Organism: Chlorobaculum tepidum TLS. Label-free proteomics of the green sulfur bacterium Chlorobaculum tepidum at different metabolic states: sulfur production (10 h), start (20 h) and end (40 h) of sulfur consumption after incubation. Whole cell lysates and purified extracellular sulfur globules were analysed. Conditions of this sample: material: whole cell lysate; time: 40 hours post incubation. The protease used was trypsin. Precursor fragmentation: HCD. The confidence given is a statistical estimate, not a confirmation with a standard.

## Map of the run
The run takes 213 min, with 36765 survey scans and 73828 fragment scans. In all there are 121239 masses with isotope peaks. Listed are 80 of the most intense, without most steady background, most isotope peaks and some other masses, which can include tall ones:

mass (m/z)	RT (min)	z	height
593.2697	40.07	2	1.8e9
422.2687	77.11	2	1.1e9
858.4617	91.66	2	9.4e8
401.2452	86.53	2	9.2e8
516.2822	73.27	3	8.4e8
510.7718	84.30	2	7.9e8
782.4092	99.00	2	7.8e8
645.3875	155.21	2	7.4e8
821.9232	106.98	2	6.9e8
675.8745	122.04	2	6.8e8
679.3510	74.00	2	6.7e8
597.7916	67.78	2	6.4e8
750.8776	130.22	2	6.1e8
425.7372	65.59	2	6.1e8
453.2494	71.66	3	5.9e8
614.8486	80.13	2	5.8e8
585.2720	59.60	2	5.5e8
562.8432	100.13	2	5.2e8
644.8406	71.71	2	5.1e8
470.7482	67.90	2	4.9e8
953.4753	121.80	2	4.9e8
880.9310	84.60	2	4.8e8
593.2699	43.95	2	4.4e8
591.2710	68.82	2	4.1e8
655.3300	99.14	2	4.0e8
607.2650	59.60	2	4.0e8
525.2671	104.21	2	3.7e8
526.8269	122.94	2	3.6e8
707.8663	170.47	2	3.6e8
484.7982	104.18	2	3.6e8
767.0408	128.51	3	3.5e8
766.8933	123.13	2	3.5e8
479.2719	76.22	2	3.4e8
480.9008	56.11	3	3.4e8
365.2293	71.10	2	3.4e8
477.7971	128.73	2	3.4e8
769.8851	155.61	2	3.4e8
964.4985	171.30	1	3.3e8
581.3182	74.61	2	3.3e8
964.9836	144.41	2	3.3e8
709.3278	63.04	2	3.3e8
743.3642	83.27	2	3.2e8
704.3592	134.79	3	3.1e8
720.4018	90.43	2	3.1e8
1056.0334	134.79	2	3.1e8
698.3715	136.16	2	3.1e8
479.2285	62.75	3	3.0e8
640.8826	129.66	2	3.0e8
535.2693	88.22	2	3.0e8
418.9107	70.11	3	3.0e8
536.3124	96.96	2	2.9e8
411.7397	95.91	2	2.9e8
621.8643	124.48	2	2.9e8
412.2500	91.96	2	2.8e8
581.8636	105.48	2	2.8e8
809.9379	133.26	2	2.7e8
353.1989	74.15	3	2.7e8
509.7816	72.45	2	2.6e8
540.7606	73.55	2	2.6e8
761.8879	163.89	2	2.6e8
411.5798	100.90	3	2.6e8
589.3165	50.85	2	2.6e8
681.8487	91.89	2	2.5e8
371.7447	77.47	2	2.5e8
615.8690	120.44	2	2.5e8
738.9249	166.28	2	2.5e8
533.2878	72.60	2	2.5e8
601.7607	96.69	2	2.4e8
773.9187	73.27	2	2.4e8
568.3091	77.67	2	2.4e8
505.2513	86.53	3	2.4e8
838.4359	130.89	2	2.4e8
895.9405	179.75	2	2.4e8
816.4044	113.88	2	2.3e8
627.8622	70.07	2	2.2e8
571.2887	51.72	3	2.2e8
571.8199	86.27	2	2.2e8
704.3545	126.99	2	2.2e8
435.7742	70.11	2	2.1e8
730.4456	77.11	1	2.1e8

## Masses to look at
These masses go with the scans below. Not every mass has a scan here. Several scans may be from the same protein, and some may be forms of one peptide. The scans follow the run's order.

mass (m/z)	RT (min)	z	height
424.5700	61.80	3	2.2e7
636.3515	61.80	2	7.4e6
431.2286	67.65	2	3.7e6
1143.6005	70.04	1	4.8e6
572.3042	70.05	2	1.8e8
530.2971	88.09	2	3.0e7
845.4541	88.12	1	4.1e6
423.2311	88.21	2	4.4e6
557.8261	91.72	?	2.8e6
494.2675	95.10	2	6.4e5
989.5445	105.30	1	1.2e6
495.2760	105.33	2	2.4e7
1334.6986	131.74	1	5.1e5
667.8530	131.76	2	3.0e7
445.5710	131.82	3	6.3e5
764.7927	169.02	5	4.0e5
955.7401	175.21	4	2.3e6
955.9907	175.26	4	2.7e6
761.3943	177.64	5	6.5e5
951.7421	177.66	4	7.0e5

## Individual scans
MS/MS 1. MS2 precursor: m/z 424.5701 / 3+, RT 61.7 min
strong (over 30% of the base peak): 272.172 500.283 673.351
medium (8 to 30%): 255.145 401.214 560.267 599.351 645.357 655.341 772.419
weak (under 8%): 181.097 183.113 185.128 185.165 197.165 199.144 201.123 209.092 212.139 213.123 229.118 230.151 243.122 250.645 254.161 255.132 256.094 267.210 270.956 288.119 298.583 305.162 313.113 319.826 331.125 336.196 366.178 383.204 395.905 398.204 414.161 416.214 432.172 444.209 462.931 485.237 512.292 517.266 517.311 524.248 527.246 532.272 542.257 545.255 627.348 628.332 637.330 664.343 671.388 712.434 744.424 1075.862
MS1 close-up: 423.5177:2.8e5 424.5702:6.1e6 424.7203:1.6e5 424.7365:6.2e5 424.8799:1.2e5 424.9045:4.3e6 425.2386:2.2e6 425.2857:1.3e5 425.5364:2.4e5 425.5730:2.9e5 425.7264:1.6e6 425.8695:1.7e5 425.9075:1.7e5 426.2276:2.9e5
Peak annotations: [(272.172, "y2 +PR"), (401.214, "y3 +E"), (500.283, "y4 +V"), (250.645, "y4^2+"), (599.351, "y5 +V"), (712.434, "y6 +L"), (230.151, "b2 +KT"), (416.214, "b4 +GE"), (560.267, "b6 +SG"), (673.351, "b7 +L"), (772.419, "b8 +V"), (254.161, "y2-H2O"), (255.145, "y2-NH3"), (383.204, "y3-H2O"), (212.139, "b2-H2O"), (213.123, "b2-NH3"), (398.204, "b4-H2O"), (485.237, "b5-H2O"), (243.122, "b5-H2O^2+"), (542.257, "b6-H2O"), (655.341, "b7-H2O"), (532.272, "a6"), (645.357, "a7"), (744.424, "a8"), (199.144, "int. VV"), (201.123, "int. VE-CO"), (229.118, "int. VE"), (288.119, "int. TGE"), (331.125, "int. GESG")]
ID: KTGESGLVVEPR 99%
From: CBS domain protein (CT2044, Q8KAV7)

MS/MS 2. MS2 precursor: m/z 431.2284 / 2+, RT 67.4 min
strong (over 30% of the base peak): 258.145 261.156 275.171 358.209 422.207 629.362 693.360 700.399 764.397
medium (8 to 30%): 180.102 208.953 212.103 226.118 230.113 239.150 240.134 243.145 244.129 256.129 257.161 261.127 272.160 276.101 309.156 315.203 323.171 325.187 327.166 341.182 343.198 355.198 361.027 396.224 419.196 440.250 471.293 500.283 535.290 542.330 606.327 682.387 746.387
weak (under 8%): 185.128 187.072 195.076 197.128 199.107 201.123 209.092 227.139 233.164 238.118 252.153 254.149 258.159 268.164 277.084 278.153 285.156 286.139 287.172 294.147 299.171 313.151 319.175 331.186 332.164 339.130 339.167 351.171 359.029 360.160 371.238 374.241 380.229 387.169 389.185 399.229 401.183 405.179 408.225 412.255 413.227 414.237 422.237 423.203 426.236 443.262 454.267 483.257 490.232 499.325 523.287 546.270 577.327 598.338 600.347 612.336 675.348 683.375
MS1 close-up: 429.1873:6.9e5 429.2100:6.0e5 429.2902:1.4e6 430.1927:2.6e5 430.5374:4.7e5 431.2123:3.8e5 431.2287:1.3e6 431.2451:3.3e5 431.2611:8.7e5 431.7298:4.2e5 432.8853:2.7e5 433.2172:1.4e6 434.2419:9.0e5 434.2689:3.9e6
Peak annotations: [(275.171, "y2 +QK"), (422.207, "y3 +M[Oxidation]"), (535.290, "y4 +L"), (606.327, "y5 +A"), (693.360, "y6 +S"), (764.397, "y7 +A"), (256.129, "b3 +PAS"), (327.166, "b4 +A"), (440.250, "b5 +L"), (257.161, "y2-H2O"), (258.145, "y2-NH3"), (358.209, "y3-CH4SO"), (405.179, "y3-NH3"), (471.293, "y4-CH4SO"), (542.330, "y5-CH4SO"), (629.362, "y6-CH4SO"), (675.348, "y6-H2O"), (700.399, "y7-CH4SO"), (746.387, "y7-H2O"), (238.118, "b3-H2O"), (309.156, "b4-H2O"), (422.237, "b5-H2O"), (523.287, "b6-CH4SO"), (299.171, "a4"), (412.255, "a5"), (399.229, "precursor-CH4SO^2+"), (212.103, "int. ASA-H2O"), (230.113, "int. ASA"), (254.149, "int. SAL-H2O"), (272.160, "int. SAL"), (332.164, "int. ALM[Oxidation]"), (343.198, "int. ASAL"), (389.185, "int. LM[Oxidation]Q"), (419.196, "int. SALM[Oxidation]")]
ID: PASALM[Oxidation]QK 99%
From: CBS domain protein (CT2044, Q8KAV7)

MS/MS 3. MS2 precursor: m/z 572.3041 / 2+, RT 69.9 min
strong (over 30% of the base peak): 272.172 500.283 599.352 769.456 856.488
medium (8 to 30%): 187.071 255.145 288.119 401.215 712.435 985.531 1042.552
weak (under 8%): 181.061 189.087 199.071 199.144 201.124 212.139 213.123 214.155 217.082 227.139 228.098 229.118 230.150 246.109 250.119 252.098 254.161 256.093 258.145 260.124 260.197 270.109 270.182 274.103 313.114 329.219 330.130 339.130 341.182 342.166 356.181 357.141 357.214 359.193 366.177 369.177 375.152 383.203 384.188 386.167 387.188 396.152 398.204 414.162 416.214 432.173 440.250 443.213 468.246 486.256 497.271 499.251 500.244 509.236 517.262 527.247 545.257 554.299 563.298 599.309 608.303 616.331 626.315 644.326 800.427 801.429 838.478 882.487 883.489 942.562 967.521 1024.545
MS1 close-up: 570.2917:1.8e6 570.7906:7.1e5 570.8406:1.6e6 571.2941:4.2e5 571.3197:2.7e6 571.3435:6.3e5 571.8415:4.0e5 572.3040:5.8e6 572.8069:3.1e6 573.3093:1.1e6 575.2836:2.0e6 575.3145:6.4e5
Relative to scan 1, the neutral mass is about 128.09 Da lighter. Shared peaks include scan 1's y2, y3, y4, y5 and y6. Shifted by that mass: scan 1's b4 to 288.119 (b3 here), b6 to 432.173 (b5 here), b7 to 545.257 (b6 here), b8 to 644.326 (b7 here).
Peak annotations: [(272.172, "y2 +PR"), (401.215, "y3 +E"), (500.283, "y4 +V"), (599.352, "y5 +V"), (712.435, "y6 +L"), (769.456, "y7 +G"), (856.488, "y8 +S"), (985.531, "y9 +E"), (1042.552, "y10 +G"), (288.119, "b3 +TGE"), (375.152, "b4 +S"), (432.173, "b5 +G"), (545.257, "b6 +L"), (644.326, "b7 +V"), (254.161, "y2-H2O"), (255.145, "y2-NH3"), (383.203, "y3-H2O"), (384.188, "y3-NH3"), (838.478, "y8-H2O"), (967.521, "y9-H2O"), (1024.545, "y10-H2O"), (270.109, "b3-H2O"), (357.141, "b4-H2O"), (414.162, "b5-H2O"), (527.247, "b6-H2O"), (626.315, "b7-H2O"), (260.124, "a3"), (517.262, "a6"), (616.331, "a7"), (563.298, "precursor-H2O^2+"), (187.071, "int. GE"), (189.087, "int. ES-CO"), (199.071, "int. ES-H2O"), (199.144, "int. VV"), (201.124, "int. VE-CO"), (217.082, "int. ES"), (229.118, "int. VE"), (256.093, "int. GES-H2O"), (258.145, "int. SGL"), (270.182, "int. GLV"), (274.103, "int. GES"), (357.214, "int. SGLV"), (387.188, "int. ESGL")]
ID: TGESGLVVEPR 99%
From: CBS domain protein (CT2044, Q8KAV7)

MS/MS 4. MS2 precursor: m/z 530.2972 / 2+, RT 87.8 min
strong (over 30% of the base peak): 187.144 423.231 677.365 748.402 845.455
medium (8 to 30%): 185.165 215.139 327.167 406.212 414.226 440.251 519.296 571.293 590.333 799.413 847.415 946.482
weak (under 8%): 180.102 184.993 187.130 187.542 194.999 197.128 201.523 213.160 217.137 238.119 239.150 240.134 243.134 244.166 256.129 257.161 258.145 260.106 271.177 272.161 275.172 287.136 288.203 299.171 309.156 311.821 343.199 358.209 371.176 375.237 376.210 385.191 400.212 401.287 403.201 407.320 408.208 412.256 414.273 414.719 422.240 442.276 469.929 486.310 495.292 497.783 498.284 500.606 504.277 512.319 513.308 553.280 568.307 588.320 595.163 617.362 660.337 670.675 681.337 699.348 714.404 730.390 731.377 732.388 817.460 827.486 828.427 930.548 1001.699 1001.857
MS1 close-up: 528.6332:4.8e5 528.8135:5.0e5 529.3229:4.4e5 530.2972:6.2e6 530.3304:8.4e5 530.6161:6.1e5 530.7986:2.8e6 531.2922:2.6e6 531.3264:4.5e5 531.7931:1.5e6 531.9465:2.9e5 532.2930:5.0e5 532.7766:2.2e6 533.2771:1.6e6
Peak annotations: [(275.172, "y2 +QK"), (406.212, "y3 +M"), (519.296, "y4 +L"), (590.333, "y5 +A"), (677.365, "y6 +S"), (748.402, "y7 +A"), (845.455, "y8 +P"), (423.231, "y8^2+"), (215.139, "b2 +TL"), (257.161, "y2-H2O"), (258.145, "y2-NH3"), (660.337, "y6-NH3"), (730.390, "y7-H2O"), (731.377, "y7-NH3"), (828.427, "y8-NH3"), (414.226, "y8-H2O^2+"), (414.719, "y8-NH3^2+"), (197.128, "b2-H2O"), (187.144, "a2"), (238.119, "int. PAS-H2O"), (256.129, "int. PAS"), (260.106, "int. MQ"), (272.161, "int. SAL"), (327.167, "int. PASA"), (343.199, "int. ASAL"), (403.201, "int. SALM"), (440.251, "int. PASAL"), (571.293, "int. PASALM")]
ID: TLPASALMQK 99%
From: CBS domain protein (CT2044, Q8KAV7)

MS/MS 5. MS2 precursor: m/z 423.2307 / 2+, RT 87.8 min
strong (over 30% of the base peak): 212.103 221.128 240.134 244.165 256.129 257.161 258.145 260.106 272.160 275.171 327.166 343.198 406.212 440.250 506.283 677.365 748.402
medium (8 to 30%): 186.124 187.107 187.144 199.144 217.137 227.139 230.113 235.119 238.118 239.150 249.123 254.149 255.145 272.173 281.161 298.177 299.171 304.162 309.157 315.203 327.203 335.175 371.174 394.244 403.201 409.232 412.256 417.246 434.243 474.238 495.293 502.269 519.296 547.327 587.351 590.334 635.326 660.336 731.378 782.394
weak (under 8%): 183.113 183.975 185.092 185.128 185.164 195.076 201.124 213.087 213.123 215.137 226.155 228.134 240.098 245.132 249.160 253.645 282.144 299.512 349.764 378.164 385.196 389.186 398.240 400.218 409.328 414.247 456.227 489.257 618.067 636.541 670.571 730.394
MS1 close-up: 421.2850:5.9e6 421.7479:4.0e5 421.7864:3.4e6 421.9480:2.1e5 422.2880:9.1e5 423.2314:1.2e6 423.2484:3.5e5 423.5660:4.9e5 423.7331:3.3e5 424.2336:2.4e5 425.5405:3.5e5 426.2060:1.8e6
Relative to scan 2, this peptide measures about 16.00 Da lighter. Shared peaks include that scan's b3, b4, b5 and y2. Shifted by that mass: scan 2's y3 to 406.212, y4 to 519.296, y5 to 590.334, y6 to 677.365, y7 to 748.402.
Peak annotations: [(275.171, "y2 +QK"), (406.212, "y3 +M"), (519.296, "y4 +L"), (590.334, "y5 +A"), (677.365, "y6 +S"), (748.402, "y7 +A"), (256.129, "b3 +PAS"), (327.166, "b4 +A"), (440.250, "b5 +L"), (257.161, "y2-H2O"), (258.145, "y2-NH3"), (389.186, "y3-NH3"), (502.269, "y4-NH3"), (660.336, "y6-NH3"), (730.394, "y7-H2O"), (731.378, "y7-NH3"), (238.118, "b3-H2O"), (309.157, "b4-H2O"), (228.134, "a3"), (299.171, "a4"), (412.256, "a5"), (212.103, "int. ASA-H2O"), (230.113, "int. ASA"), (254.149, "int. SAL-H2O"), (272.160, "int. SAL"), (343.198, "int. ASAL"), (403.201, "int. SALM")]
ID: PASALMQK 99%
From: CBS domain protein (CT2044, Q8KAV7)

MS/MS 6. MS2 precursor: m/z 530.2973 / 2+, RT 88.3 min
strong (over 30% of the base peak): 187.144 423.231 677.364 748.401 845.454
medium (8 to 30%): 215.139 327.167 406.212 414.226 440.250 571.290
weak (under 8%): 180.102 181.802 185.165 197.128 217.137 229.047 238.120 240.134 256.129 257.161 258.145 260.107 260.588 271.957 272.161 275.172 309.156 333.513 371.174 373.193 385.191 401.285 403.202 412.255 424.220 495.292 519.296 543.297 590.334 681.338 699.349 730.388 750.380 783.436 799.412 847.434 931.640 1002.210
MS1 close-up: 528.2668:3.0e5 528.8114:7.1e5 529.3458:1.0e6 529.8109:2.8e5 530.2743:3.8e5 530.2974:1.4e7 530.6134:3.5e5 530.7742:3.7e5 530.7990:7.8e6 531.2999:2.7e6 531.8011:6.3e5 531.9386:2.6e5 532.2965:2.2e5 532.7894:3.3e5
The same precursor as scan 4. Recurring here: scan 4's y2, y3, y4, y5, y6, y7, y8 and y8^2+.
Peak annotations: [(275.172, "y2 +QK"), (406.212, "y3 +M"), (519.296, "y4 +L"), (590.334, "y5 +A"), (677.364, "y6 +S"), (748.401, "y7 +A"), (845.454, "y8 +P"), (423.231, "y8^2+"), (215.139, "b2 +TL"), (257.161, "y2-H2O"), (258.145, "y2-NH3"), (730.388, "y7-H2O"), (414.226, "y8-H2O^2+"), (197.128, "b2-H2O"), (187.144, "a2"), (238.120, "int. PAS-H2O"), (256.129, "int. PAS"), (260.107, "int. MQ"), (272.161, "int. SAL"), (327.167, "int. PASA"), (373.193, "int. LMQ"), (403.202, "int. SALM"), (440.250, "int. PASAL"), (571.290, "int. PASALM")]
ID: TLPASALMQK 99%
From: CBS domain protein (CT2044, Q8KAV7)

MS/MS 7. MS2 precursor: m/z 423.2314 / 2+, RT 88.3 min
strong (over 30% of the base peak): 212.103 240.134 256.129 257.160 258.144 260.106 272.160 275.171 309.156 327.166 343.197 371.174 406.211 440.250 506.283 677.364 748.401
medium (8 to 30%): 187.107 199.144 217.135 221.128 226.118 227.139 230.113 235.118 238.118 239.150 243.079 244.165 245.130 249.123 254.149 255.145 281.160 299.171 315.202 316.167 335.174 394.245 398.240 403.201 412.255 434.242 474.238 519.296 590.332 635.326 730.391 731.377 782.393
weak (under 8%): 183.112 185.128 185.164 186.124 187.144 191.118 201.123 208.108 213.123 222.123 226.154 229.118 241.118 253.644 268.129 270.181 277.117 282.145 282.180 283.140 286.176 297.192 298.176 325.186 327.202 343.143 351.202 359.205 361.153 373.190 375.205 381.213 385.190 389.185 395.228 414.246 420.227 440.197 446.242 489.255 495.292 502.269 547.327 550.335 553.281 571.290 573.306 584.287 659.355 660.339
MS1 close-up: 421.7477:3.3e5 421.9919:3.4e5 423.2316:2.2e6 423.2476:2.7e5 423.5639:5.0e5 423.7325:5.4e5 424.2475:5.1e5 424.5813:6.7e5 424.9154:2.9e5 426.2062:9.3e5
The same precursor as scan 5. Recurring here: that scan's b4, b5, y2, y3, y4, y5, y6 and y7.
Peak annotations: [(275.171, "y2 +QK"), (406.211, "y3 +M"), (519.296, "y4 +L"), (590.332, "y5 +A"), (677.364, "y6 +S"), (748.401, "y7 +A"), (256.129, "b3 +PAS"), (327.166, "b4 +A"), (440.250, "b5 +L"), (571.290, "b6 +M"), (257.160, "y2-H2O"), (258.144, "y2-NH3"), (389.185, "y3-NH3"), (502.269, "y4-NH3"), (573.306, "y5-NH3"), (659.355, "y6-H2O"), (660.339, "y6-NH3"), (730.391, "y7-H2O"), (731.377, "y7-NH3"), (238.118, "b3-H2O"), (309.156, "b4-H2O"), (553.281, "b6-H2O"), (299.171, "a4"), (412.255, "a5"), (212.103, "int. ASA-H2O"), (230.113, "int. ASA"), (254.149, "int. SAL-H2O"), (272.160, "int. SAL"), (316.167, "int. ALM"), (343.197, "int. ASAL"), (373.190, "int. LMQ"), (403.201, "int. SALM")]
ID: PASALMQK 99%
From: CBS domain protein (CT2044, Q8KAV7)

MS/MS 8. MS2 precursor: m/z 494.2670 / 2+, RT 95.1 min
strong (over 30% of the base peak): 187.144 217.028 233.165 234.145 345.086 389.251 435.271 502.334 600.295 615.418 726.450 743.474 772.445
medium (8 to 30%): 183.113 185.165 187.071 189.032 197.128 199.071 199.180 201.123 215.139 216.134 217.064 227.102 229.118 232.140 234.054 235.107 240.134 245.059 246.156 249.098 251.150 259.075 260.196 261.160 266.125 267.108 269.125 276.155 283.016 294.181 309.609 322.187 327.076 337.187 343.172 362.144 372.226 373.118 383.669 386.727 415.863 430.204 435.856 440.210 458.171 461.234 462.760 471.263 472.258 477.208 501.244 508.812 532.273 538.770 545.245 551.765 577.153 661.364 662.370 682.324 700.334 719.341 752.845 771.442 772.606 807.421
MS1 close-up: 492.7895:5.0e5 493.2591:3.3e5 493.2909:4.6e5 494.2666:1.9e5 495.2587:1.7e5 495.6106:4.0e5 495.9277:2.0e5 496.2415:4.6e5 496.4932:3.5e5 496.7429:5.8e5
Peak annotations: [(389.251, "y3 +TLR"), (502.334, "y4 +I"), (615.418, "y5 +L"), (743.474, "y6 +Q"), (245.059, "b2 +M[Oxidation]D[Dehydrated]"), (373.118, "b3 +Q"), (700.334, "b6 +LIT"), (372.226, "y3-NH3"), (726.450, "y6-NH3"), (682.324, "b6-H2O"), (217.064, "a2")]
ID: M[Oxidation]D[Dehydrated]QLITLR 90%
From: CBS domain protein (CT2044, Q8KAV7)

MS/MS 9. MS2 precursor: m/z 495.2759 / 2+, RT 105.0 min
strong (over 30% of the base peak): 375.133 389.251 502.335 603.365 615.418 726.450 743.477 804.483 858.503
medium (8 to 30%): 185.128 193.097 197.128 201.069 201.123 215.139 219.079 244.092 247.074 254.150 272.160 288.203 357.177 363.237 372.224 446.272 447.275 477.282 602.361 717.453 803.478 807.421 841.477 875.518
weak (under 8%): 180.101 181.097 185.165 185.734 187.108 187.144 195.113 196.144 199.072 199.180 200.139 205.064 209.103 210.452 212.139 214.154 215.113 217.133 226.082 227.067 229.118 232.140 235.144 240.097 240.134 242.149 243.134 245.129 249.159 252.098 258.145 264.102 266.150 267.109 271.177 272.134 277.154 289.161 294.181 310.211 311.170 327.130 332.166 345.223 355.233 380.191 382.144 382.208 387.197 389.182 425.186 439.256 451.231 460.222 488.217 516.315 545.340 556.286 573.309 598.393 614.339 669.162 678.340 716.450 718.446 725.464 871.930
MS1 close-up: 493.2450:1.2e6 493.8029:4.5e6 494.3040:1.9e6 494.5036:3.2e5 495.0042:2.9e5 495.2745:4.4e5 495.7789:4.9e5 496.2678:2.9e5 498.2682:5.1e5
Compared with scan 8, this peptide measures about 2.02 Da heavier. The peaks in common include scan 8's y3, y4, y5 and y6. Moved by the same mass: scan 8's b2 to 247.074, b3 to 375.133.
Peak annotations: [(288.203, "y2 +LR"), (389.251, "y3 +T"), (502.335, "y4 +I"), (615.418, "y5 +L"), (743.477, "y6 +Q"), (858.503, "y7 +D"), (247.074, "b2 +MD"), (375.133, "b3 +Q"), (488.217, "b4 +L"), (271.177, "y2-NH3"), (372.224, "y3-NH3"), (598.393, "y5-NH3"), (725.464, "y6-H2O"), (726.450, "y6-NH3"), (363.237, "y6-H2O^2+"), (841.477, "y7-NH3"), (219.079, "a2"), (460.222, "a4"), (187.144, "int. IT-CO"), (197.128, "int. IT-H2O"), (214.154, "int. QL-CO"), (215.139, "int. IT"), (242.149, "int. QL"), (244.092, "int. DQ"), (355.233, "int. QLI"), (357.177, "int. DQL")]
ID: MDQLITLR 99%
From: CBS domain protein (CT2044, Q8KAV7)
Likely interfering peptide: LASLGVTLGR [z=2] - b2 185.128, y2 232.140, b3 272.160, y3 345.223, y4 446.272, y5 545.340, y6 602.361

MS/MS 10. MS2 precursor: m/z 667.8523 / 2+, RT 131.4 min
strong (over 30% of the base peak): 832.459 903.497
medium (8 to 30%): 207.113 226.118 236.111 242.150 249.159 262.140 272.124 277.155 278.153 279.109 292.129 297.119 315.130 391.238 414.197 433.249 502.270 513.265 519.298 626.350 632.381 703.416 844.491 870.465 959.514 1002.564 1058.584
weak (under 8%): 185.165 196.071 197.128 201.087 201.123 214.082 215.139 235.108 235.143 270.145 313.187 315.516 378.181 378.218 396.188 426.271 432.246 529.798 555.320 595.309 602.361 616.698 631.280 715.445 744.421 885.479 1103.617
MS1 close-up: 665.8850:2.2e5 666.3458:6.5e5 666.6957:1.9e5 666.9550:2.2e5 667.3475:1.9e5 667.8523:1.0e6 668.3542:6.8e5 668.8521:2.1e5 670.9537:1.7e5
Peak annotations: [(278.153, "y2 +MK"), (391.238, "y3 +L"), (519.298, "y4 +Q"), (632.381, "y5 +L"), (703.416, "y6 +A"), (832.459, "y7 +E"), (903.497, "y8 +A"), (1002.564, "y9 +V"), (1103.617, "y10 +T"), (502.270, "y4-NH3"), (885.479, "y8-H2O"), (214.082, "b3-H2O"), (315.130, "b4-H2O"), (414.197, "b5-H2O"), (201.087, "int. AE"), (201.123, "int. TV"), (242.150, "int. LQ"), (272.124, "int. AEA"), (313.187, "int. ALQ"), (426.271, "int. ALQL")]
ID: GSSTVAEALQLMK 99%
From: CBS domain protein (CT2044, Q8KAV7)

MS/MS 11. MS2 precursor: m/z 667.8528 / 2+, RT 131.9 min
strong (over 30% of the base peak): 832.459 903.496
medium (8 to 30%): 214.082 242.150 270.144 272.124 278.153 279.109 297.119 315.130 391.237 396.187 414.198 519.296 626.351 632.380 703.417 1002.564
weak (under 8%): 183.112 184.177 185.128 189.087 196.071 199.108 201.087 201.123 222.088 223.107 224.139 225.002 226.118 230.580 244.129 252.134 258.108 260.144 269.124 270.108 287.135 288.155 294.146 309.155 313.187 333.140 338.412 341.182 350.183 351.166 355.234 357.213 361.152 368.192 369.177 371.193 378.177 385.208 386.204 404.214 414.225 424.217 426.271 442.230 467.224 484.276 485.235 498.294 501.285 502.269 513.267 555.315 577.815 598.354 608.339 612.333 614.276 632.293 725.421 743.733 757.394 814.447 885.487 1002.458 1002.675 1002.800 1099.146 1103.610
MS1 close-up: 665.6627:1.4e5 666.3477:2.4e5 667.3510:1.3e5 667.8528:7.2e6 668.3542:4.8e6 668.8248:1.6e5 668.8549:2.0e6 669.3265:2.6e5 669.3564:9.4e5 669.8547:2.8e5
Same precursor as scan 10. The peaks in common include scan 10's y3, y4, y5, y6, y7, y8, y9 and y10.
Peak annotations: [(278.153, "y2 +MK"), (391.237, "y3 +L"), (519.296, "y4 +Q"), (632.380, "y5 +L"), (703.417, "y6 +A"), (832.459, "y7 +E"), (903.496, "y8 +A"), (1002.564, "y9 +V"), (1103.610, "y10 +T"), (333.140, "b4"), (632.293, "b7 +VAE"), (260.144, "y2-H2O"), (501.285, "y4-H2O"), (502.269, "y4-NH3"), (814.447, "y7-H2O"), (885.487, "y8-H2O"), (214.082, "b3-H2O"), (315.130, "b4-H2O"), (414.198, "b5-H2O"), (485.235, "b6-H2O"), (614.276, "b7-H2O"), (183.112, "int. TV-H2O"), (185.128, "int. AL"), (189.087, "int. ST"), (201.087, "int. AE"), (201.123, "int. TV"), (242.150, "int. LQ"), (270.144, "int. STV-H2O"), (272.124, "int. AEA"), (288.155, "int. STV"), (313.187, "int. ALQ"), (355.234, "int. LQL"), (371.193, "int. VAEA"), (385.208, "int. AEAL"), (426.271, "int. ALQL"), (442.230, "int. EALQ")]
ID: GSSTVAEALQLMK 99%
From: CBS domain protein (CT2044, Q8KAV7)

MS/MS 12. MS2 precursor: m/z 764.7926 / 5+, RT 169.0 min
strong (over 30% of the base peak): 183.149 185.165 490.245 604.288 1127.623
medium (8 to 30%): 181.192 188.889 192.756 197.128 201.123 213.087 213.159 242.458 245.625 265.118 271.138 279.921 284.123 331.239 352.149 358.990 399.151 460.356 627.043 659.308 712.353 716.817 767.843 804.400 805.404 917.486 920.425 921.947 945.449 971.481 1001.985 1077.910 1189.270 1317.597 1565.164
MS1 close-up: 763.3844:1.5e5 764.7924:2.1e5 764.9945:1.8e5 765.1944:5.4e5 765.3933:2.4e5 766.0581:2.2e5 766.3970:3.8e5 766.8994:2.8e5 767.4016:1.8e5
Peak annotations: [(490.245, "y4"), (245.625, "y4^2+"), (604.288, "y5 +N"), (804.400, "y7 +SI"), (917.486, "y8 +I"), (1127.623, "y10 +PI"), (213.159, "b2 +VI"), (921.947, "b16^2+"), (971.481, "b17^2+ +V"), (185.165, "a2"), (197.128, "int. PV"), (201.123, "int. IS"), (213.087, "int. DP"), (284.123, "int. PGE"), (399.151, "int. DPGE"), (805.404, "y7 isotope")]
ID: VIDPGEDLHRDPWNTPVFQIM[Oxidation]SKPIISINPSMR picked at isotope +1 85%
From: CBS domain protein (CT2044, Q8KAV7)

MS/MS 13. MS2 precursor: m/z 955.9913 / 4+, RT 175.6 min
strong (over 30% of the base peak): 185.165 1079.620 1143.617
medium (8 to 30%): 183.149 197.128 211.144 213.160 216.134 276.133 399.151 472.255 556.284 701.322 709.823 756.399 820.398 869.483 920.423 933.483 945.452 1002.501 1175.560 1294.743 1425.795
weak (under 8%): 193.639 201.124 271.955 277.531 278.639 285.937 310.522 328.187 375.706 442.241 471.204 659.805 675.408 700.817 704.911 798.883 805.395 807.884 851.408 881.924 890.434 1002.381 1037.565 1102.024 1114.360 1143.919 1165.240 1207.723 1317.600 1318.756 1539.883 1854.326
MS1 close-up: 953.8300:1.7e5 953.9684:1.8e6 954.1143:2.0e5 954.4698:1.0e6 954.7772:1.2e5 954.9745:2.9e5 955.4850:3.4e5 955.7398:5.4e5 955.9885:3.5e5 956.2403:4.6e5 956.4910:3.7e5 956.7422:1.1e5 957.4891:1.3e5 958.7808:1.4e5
Peak annotations: [(820.398, "y7"), (933.483, "y8 +I"), (1143.617, "y10 +PI"), (1037.565, "y18^2+"), (213.160, "b2 +VI"), (328.187, "b3 +D"), (442.241, "y4-CH4SO"), (556.284, "y5-CH4SO"), (756.399, "y7-CH4SO"), (869.483, "y8-CH4SO"), (1079.620, "y10-CH4SO"), (1207.723, "y11-CH4SO"), (1294.743, "y12-CH4SO"), (1425.795, "y13-CH4SO"), (185.165, "a2")]
ID: VIDPGEDLHRDPWNTPVFQIMSKPIISINPSM[Oxidation]R picked at isotope +2 60%
From: CBS domain protein (CT2044, Q8KAV7), if the peptide is right

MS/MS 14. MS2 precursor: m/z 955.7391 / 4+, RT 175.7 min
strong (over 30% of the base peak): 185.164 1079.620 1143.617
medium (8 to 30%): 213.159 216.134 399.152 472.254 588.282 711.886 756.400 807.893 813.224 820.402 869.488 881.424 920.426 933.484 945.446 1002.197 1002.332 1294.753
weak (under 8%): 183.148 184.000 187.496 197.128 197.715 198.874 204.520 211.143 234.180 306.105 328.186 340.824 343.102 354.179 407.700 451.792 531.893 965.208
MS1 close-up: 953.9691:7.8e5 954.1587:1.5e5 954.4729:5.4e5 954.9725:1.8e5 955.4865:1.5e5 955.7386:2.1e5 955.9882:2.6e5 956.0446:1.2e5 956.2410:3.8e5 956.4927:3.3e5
Peak annotations: [(820.402, "y7"), (933.484, "y8 +I"), (1143.617, "y10 +PI"), (213.159, "b2 +VI"), (328.186, "b3 +D"), (756.400, "y7-CH4SO"), (869.488, "y8-CH4SO"), (1079.620, "y10-CH4SO"), (1294.753, "y12-CH4SO"), (185.164, "a2"), (399.152, "int. DPGE"), (472.254, "int. PVFQ")]
ID: VIDPGEDLHRDPWNTPVFQIMSKPIISINPSM[Oxidation]R picked at isotope +1 55%
From: CBS domain protein (CT2044, Q8KAV7), if the peptide is right

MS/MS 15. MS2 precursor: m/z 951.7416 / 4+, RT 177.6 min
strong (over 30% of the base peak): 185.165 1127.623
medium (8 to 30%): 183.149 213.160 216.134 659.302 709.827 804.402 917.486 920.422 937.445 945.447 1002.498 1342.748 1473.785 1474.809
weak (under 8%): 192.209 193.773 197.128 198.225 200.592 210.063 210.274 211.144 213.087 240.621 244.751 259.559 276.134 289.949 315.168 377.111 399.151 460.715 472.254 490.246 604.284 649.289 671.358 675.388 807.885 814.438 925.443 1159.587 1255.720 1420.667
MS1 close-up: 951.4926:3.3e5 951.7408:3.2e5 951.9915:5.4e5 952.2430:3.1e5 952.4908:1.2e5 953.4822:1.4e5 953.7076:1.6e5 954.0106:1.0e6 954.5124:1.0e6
Peak annotations: [(490.246, "y4"), (604.284, "y5 +N"), (804.402, "y7 +SI"), (917.486, "y8 +I"), (1127.623, "y10 +PI"), (1255.720, "y11 +K"), (1342.748, "y12 +S"), (1473.785, "y13 +M"), (213.160, "b2 +VI"), (185.165, "a2"), (183.149, "int. PI-CO"), (197.128, "int. PV"), (211.144, "int. PI"), (213.087, "int. DP"), (216.134, "int. SK"), (276.134, "int. FQ"), (315.168, "int. SIN"), (399.151, "int. DPGE"), (472.254, "int. PVFQ"), (649.289, "int. PGEDLH")]
ID: VIDPGEDLHRDPWNTPVFQIMSKPIISINPSMR picked at isotope +1 90%
From: CBS domain protein (CT2044, Q8KAV7)

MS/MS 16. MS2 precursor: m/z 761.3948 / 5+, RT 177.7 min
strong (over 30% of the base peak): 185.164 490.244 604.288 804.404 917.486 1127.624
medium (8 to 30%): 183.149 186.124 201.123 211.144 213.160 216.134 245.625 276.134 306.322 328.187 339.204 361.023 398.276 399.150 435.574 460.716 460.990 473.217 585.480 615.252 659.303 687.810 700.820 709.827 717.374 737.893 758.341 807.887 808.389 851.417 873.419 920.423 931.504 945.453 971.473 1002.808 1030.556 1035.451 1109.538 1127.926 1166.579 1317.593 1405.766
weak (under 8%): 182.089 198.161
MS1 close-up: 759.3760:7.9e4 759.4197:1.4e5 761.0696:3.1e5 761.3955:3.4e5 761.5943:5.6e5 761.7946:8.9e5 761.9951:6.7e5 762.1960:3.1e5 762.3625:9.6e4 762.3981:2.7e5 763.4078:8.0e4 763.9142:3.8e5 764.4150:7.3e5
Peak annotations: [(490.244, "y4"), (245.625, "y4^2+"), (604.288, "y5 +N"), (717.374, "y6 +I"), (804.404, "y7 +S"), (917.486, "y8 +I"), (1127.624, "y10 +PI"), (931.504, "y16^2+"), (213.160, "b2 +VI"), (328.187, "b3 +D"), (873.419, "b15^2+"), (971.473, "b17^2+ +PV"), (473.217, "y4-NH3"), (185.164, "a2"), (183.149, "int. PI-CO"), (201.123, "int. IS"), (211.144, "int. PI"), (216.134, "int. SK"), (276.134, "int. FQ"), (399.150, "int. DPGE")]
ID: VIDPGEDLHRDPWNTPVFQIMSKPIISINPSMR 90%
From: CBS domain protein (CT2044, Q8KAV7)

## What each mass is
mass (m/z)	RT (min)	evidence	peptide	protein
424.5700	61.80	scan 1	KTGESGLVVEPR	CBS domain protein (Q8KAV7)
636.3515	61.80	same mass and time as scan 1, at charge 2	KTGESGLVVEPR	CBS domain protein (Q8KAV7)
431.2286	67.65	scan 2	PASALM[Oxidation]QK	CBS domain protein (Q8KAV7)
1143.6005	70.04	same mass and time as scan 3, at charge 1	TGESGLVVEPR	CBS domain protein (Q8KAV7)
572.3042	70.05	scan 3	TGESGLVVEPR	CBS domain protein (Q8KAV7)
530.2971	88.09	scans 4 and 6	TLPASALMQK	CBS domain protein (Q8KAV7)
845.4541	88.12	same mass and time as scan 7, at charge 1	PASALMQK	CBS domain protein (Q8KAV7)
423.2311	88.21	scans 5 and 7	PASALMQK	CBS domain protein (Q8KAV7)
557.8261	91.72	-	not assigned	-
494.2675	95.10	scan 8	M[Oxidation]D[Dehydrated]QLITLR	CBS domain protein (Q8KAV7)
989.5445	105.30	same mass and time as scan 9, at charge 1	MDQLITLR	CBS domain protein (Q8KAV7)
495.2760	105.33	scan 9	MDQLITLR	CBS domain protein (Q8KAV7)
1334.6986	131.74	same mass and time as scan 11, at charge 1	GSSTVAEALQLMK	CBS domain protein (Q8KAV7)
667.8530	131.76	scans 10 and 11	GSSTVAEALQLMK	CBS domain protein (Q8KAV7)
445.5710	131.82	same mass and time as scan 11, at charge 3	GSSTVAEALQLMK	CBS domain protein (Q8KAV7)
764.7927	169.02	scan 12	VIDPGEDLHRDPWNTPVFQIM[Oxidation]SKPIISINPSMR picked at isotope +1	CBS domain protein (Q8KAV7)
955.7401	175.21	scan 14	VIDPGEDLHRDPWNTPVFQIMSKPIISINPSM[Oxidation]R picked at isotope +1 (uncertain)	CBS domain protein (Q8KAV7), if the peptide is right
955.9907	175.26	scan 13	VIDPGEDLHRDPWNTPVFQIMSKPIISINPSM[Oxidation]R picked at isotope +2 (uncertain)	CBS domain protein (Q8KAV7), if the peptide is right
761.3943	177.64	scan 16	VIDPGEDLHRDPWNTPVFQIMSKPIISINPSMR	CBS domain protein (Q8KAV7)
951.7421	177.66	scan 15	VIDPGEDLHRDPWNTPVFQIMSKPIISINPSMR picked at isotope +1	CBS domain protein (Q8KAV7)

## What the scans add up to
- Scans 1, 2, 3, 4, 5, 6, 7, 8, 9, 10, 11, 12, 15 and 16: 7 peptides of CBS domain protein (CT2044, Q8KAV7). These scans cover residues 1-18, 25-49 and 67-99 of its 148 residues. Scans 13 and 14 may belong here too.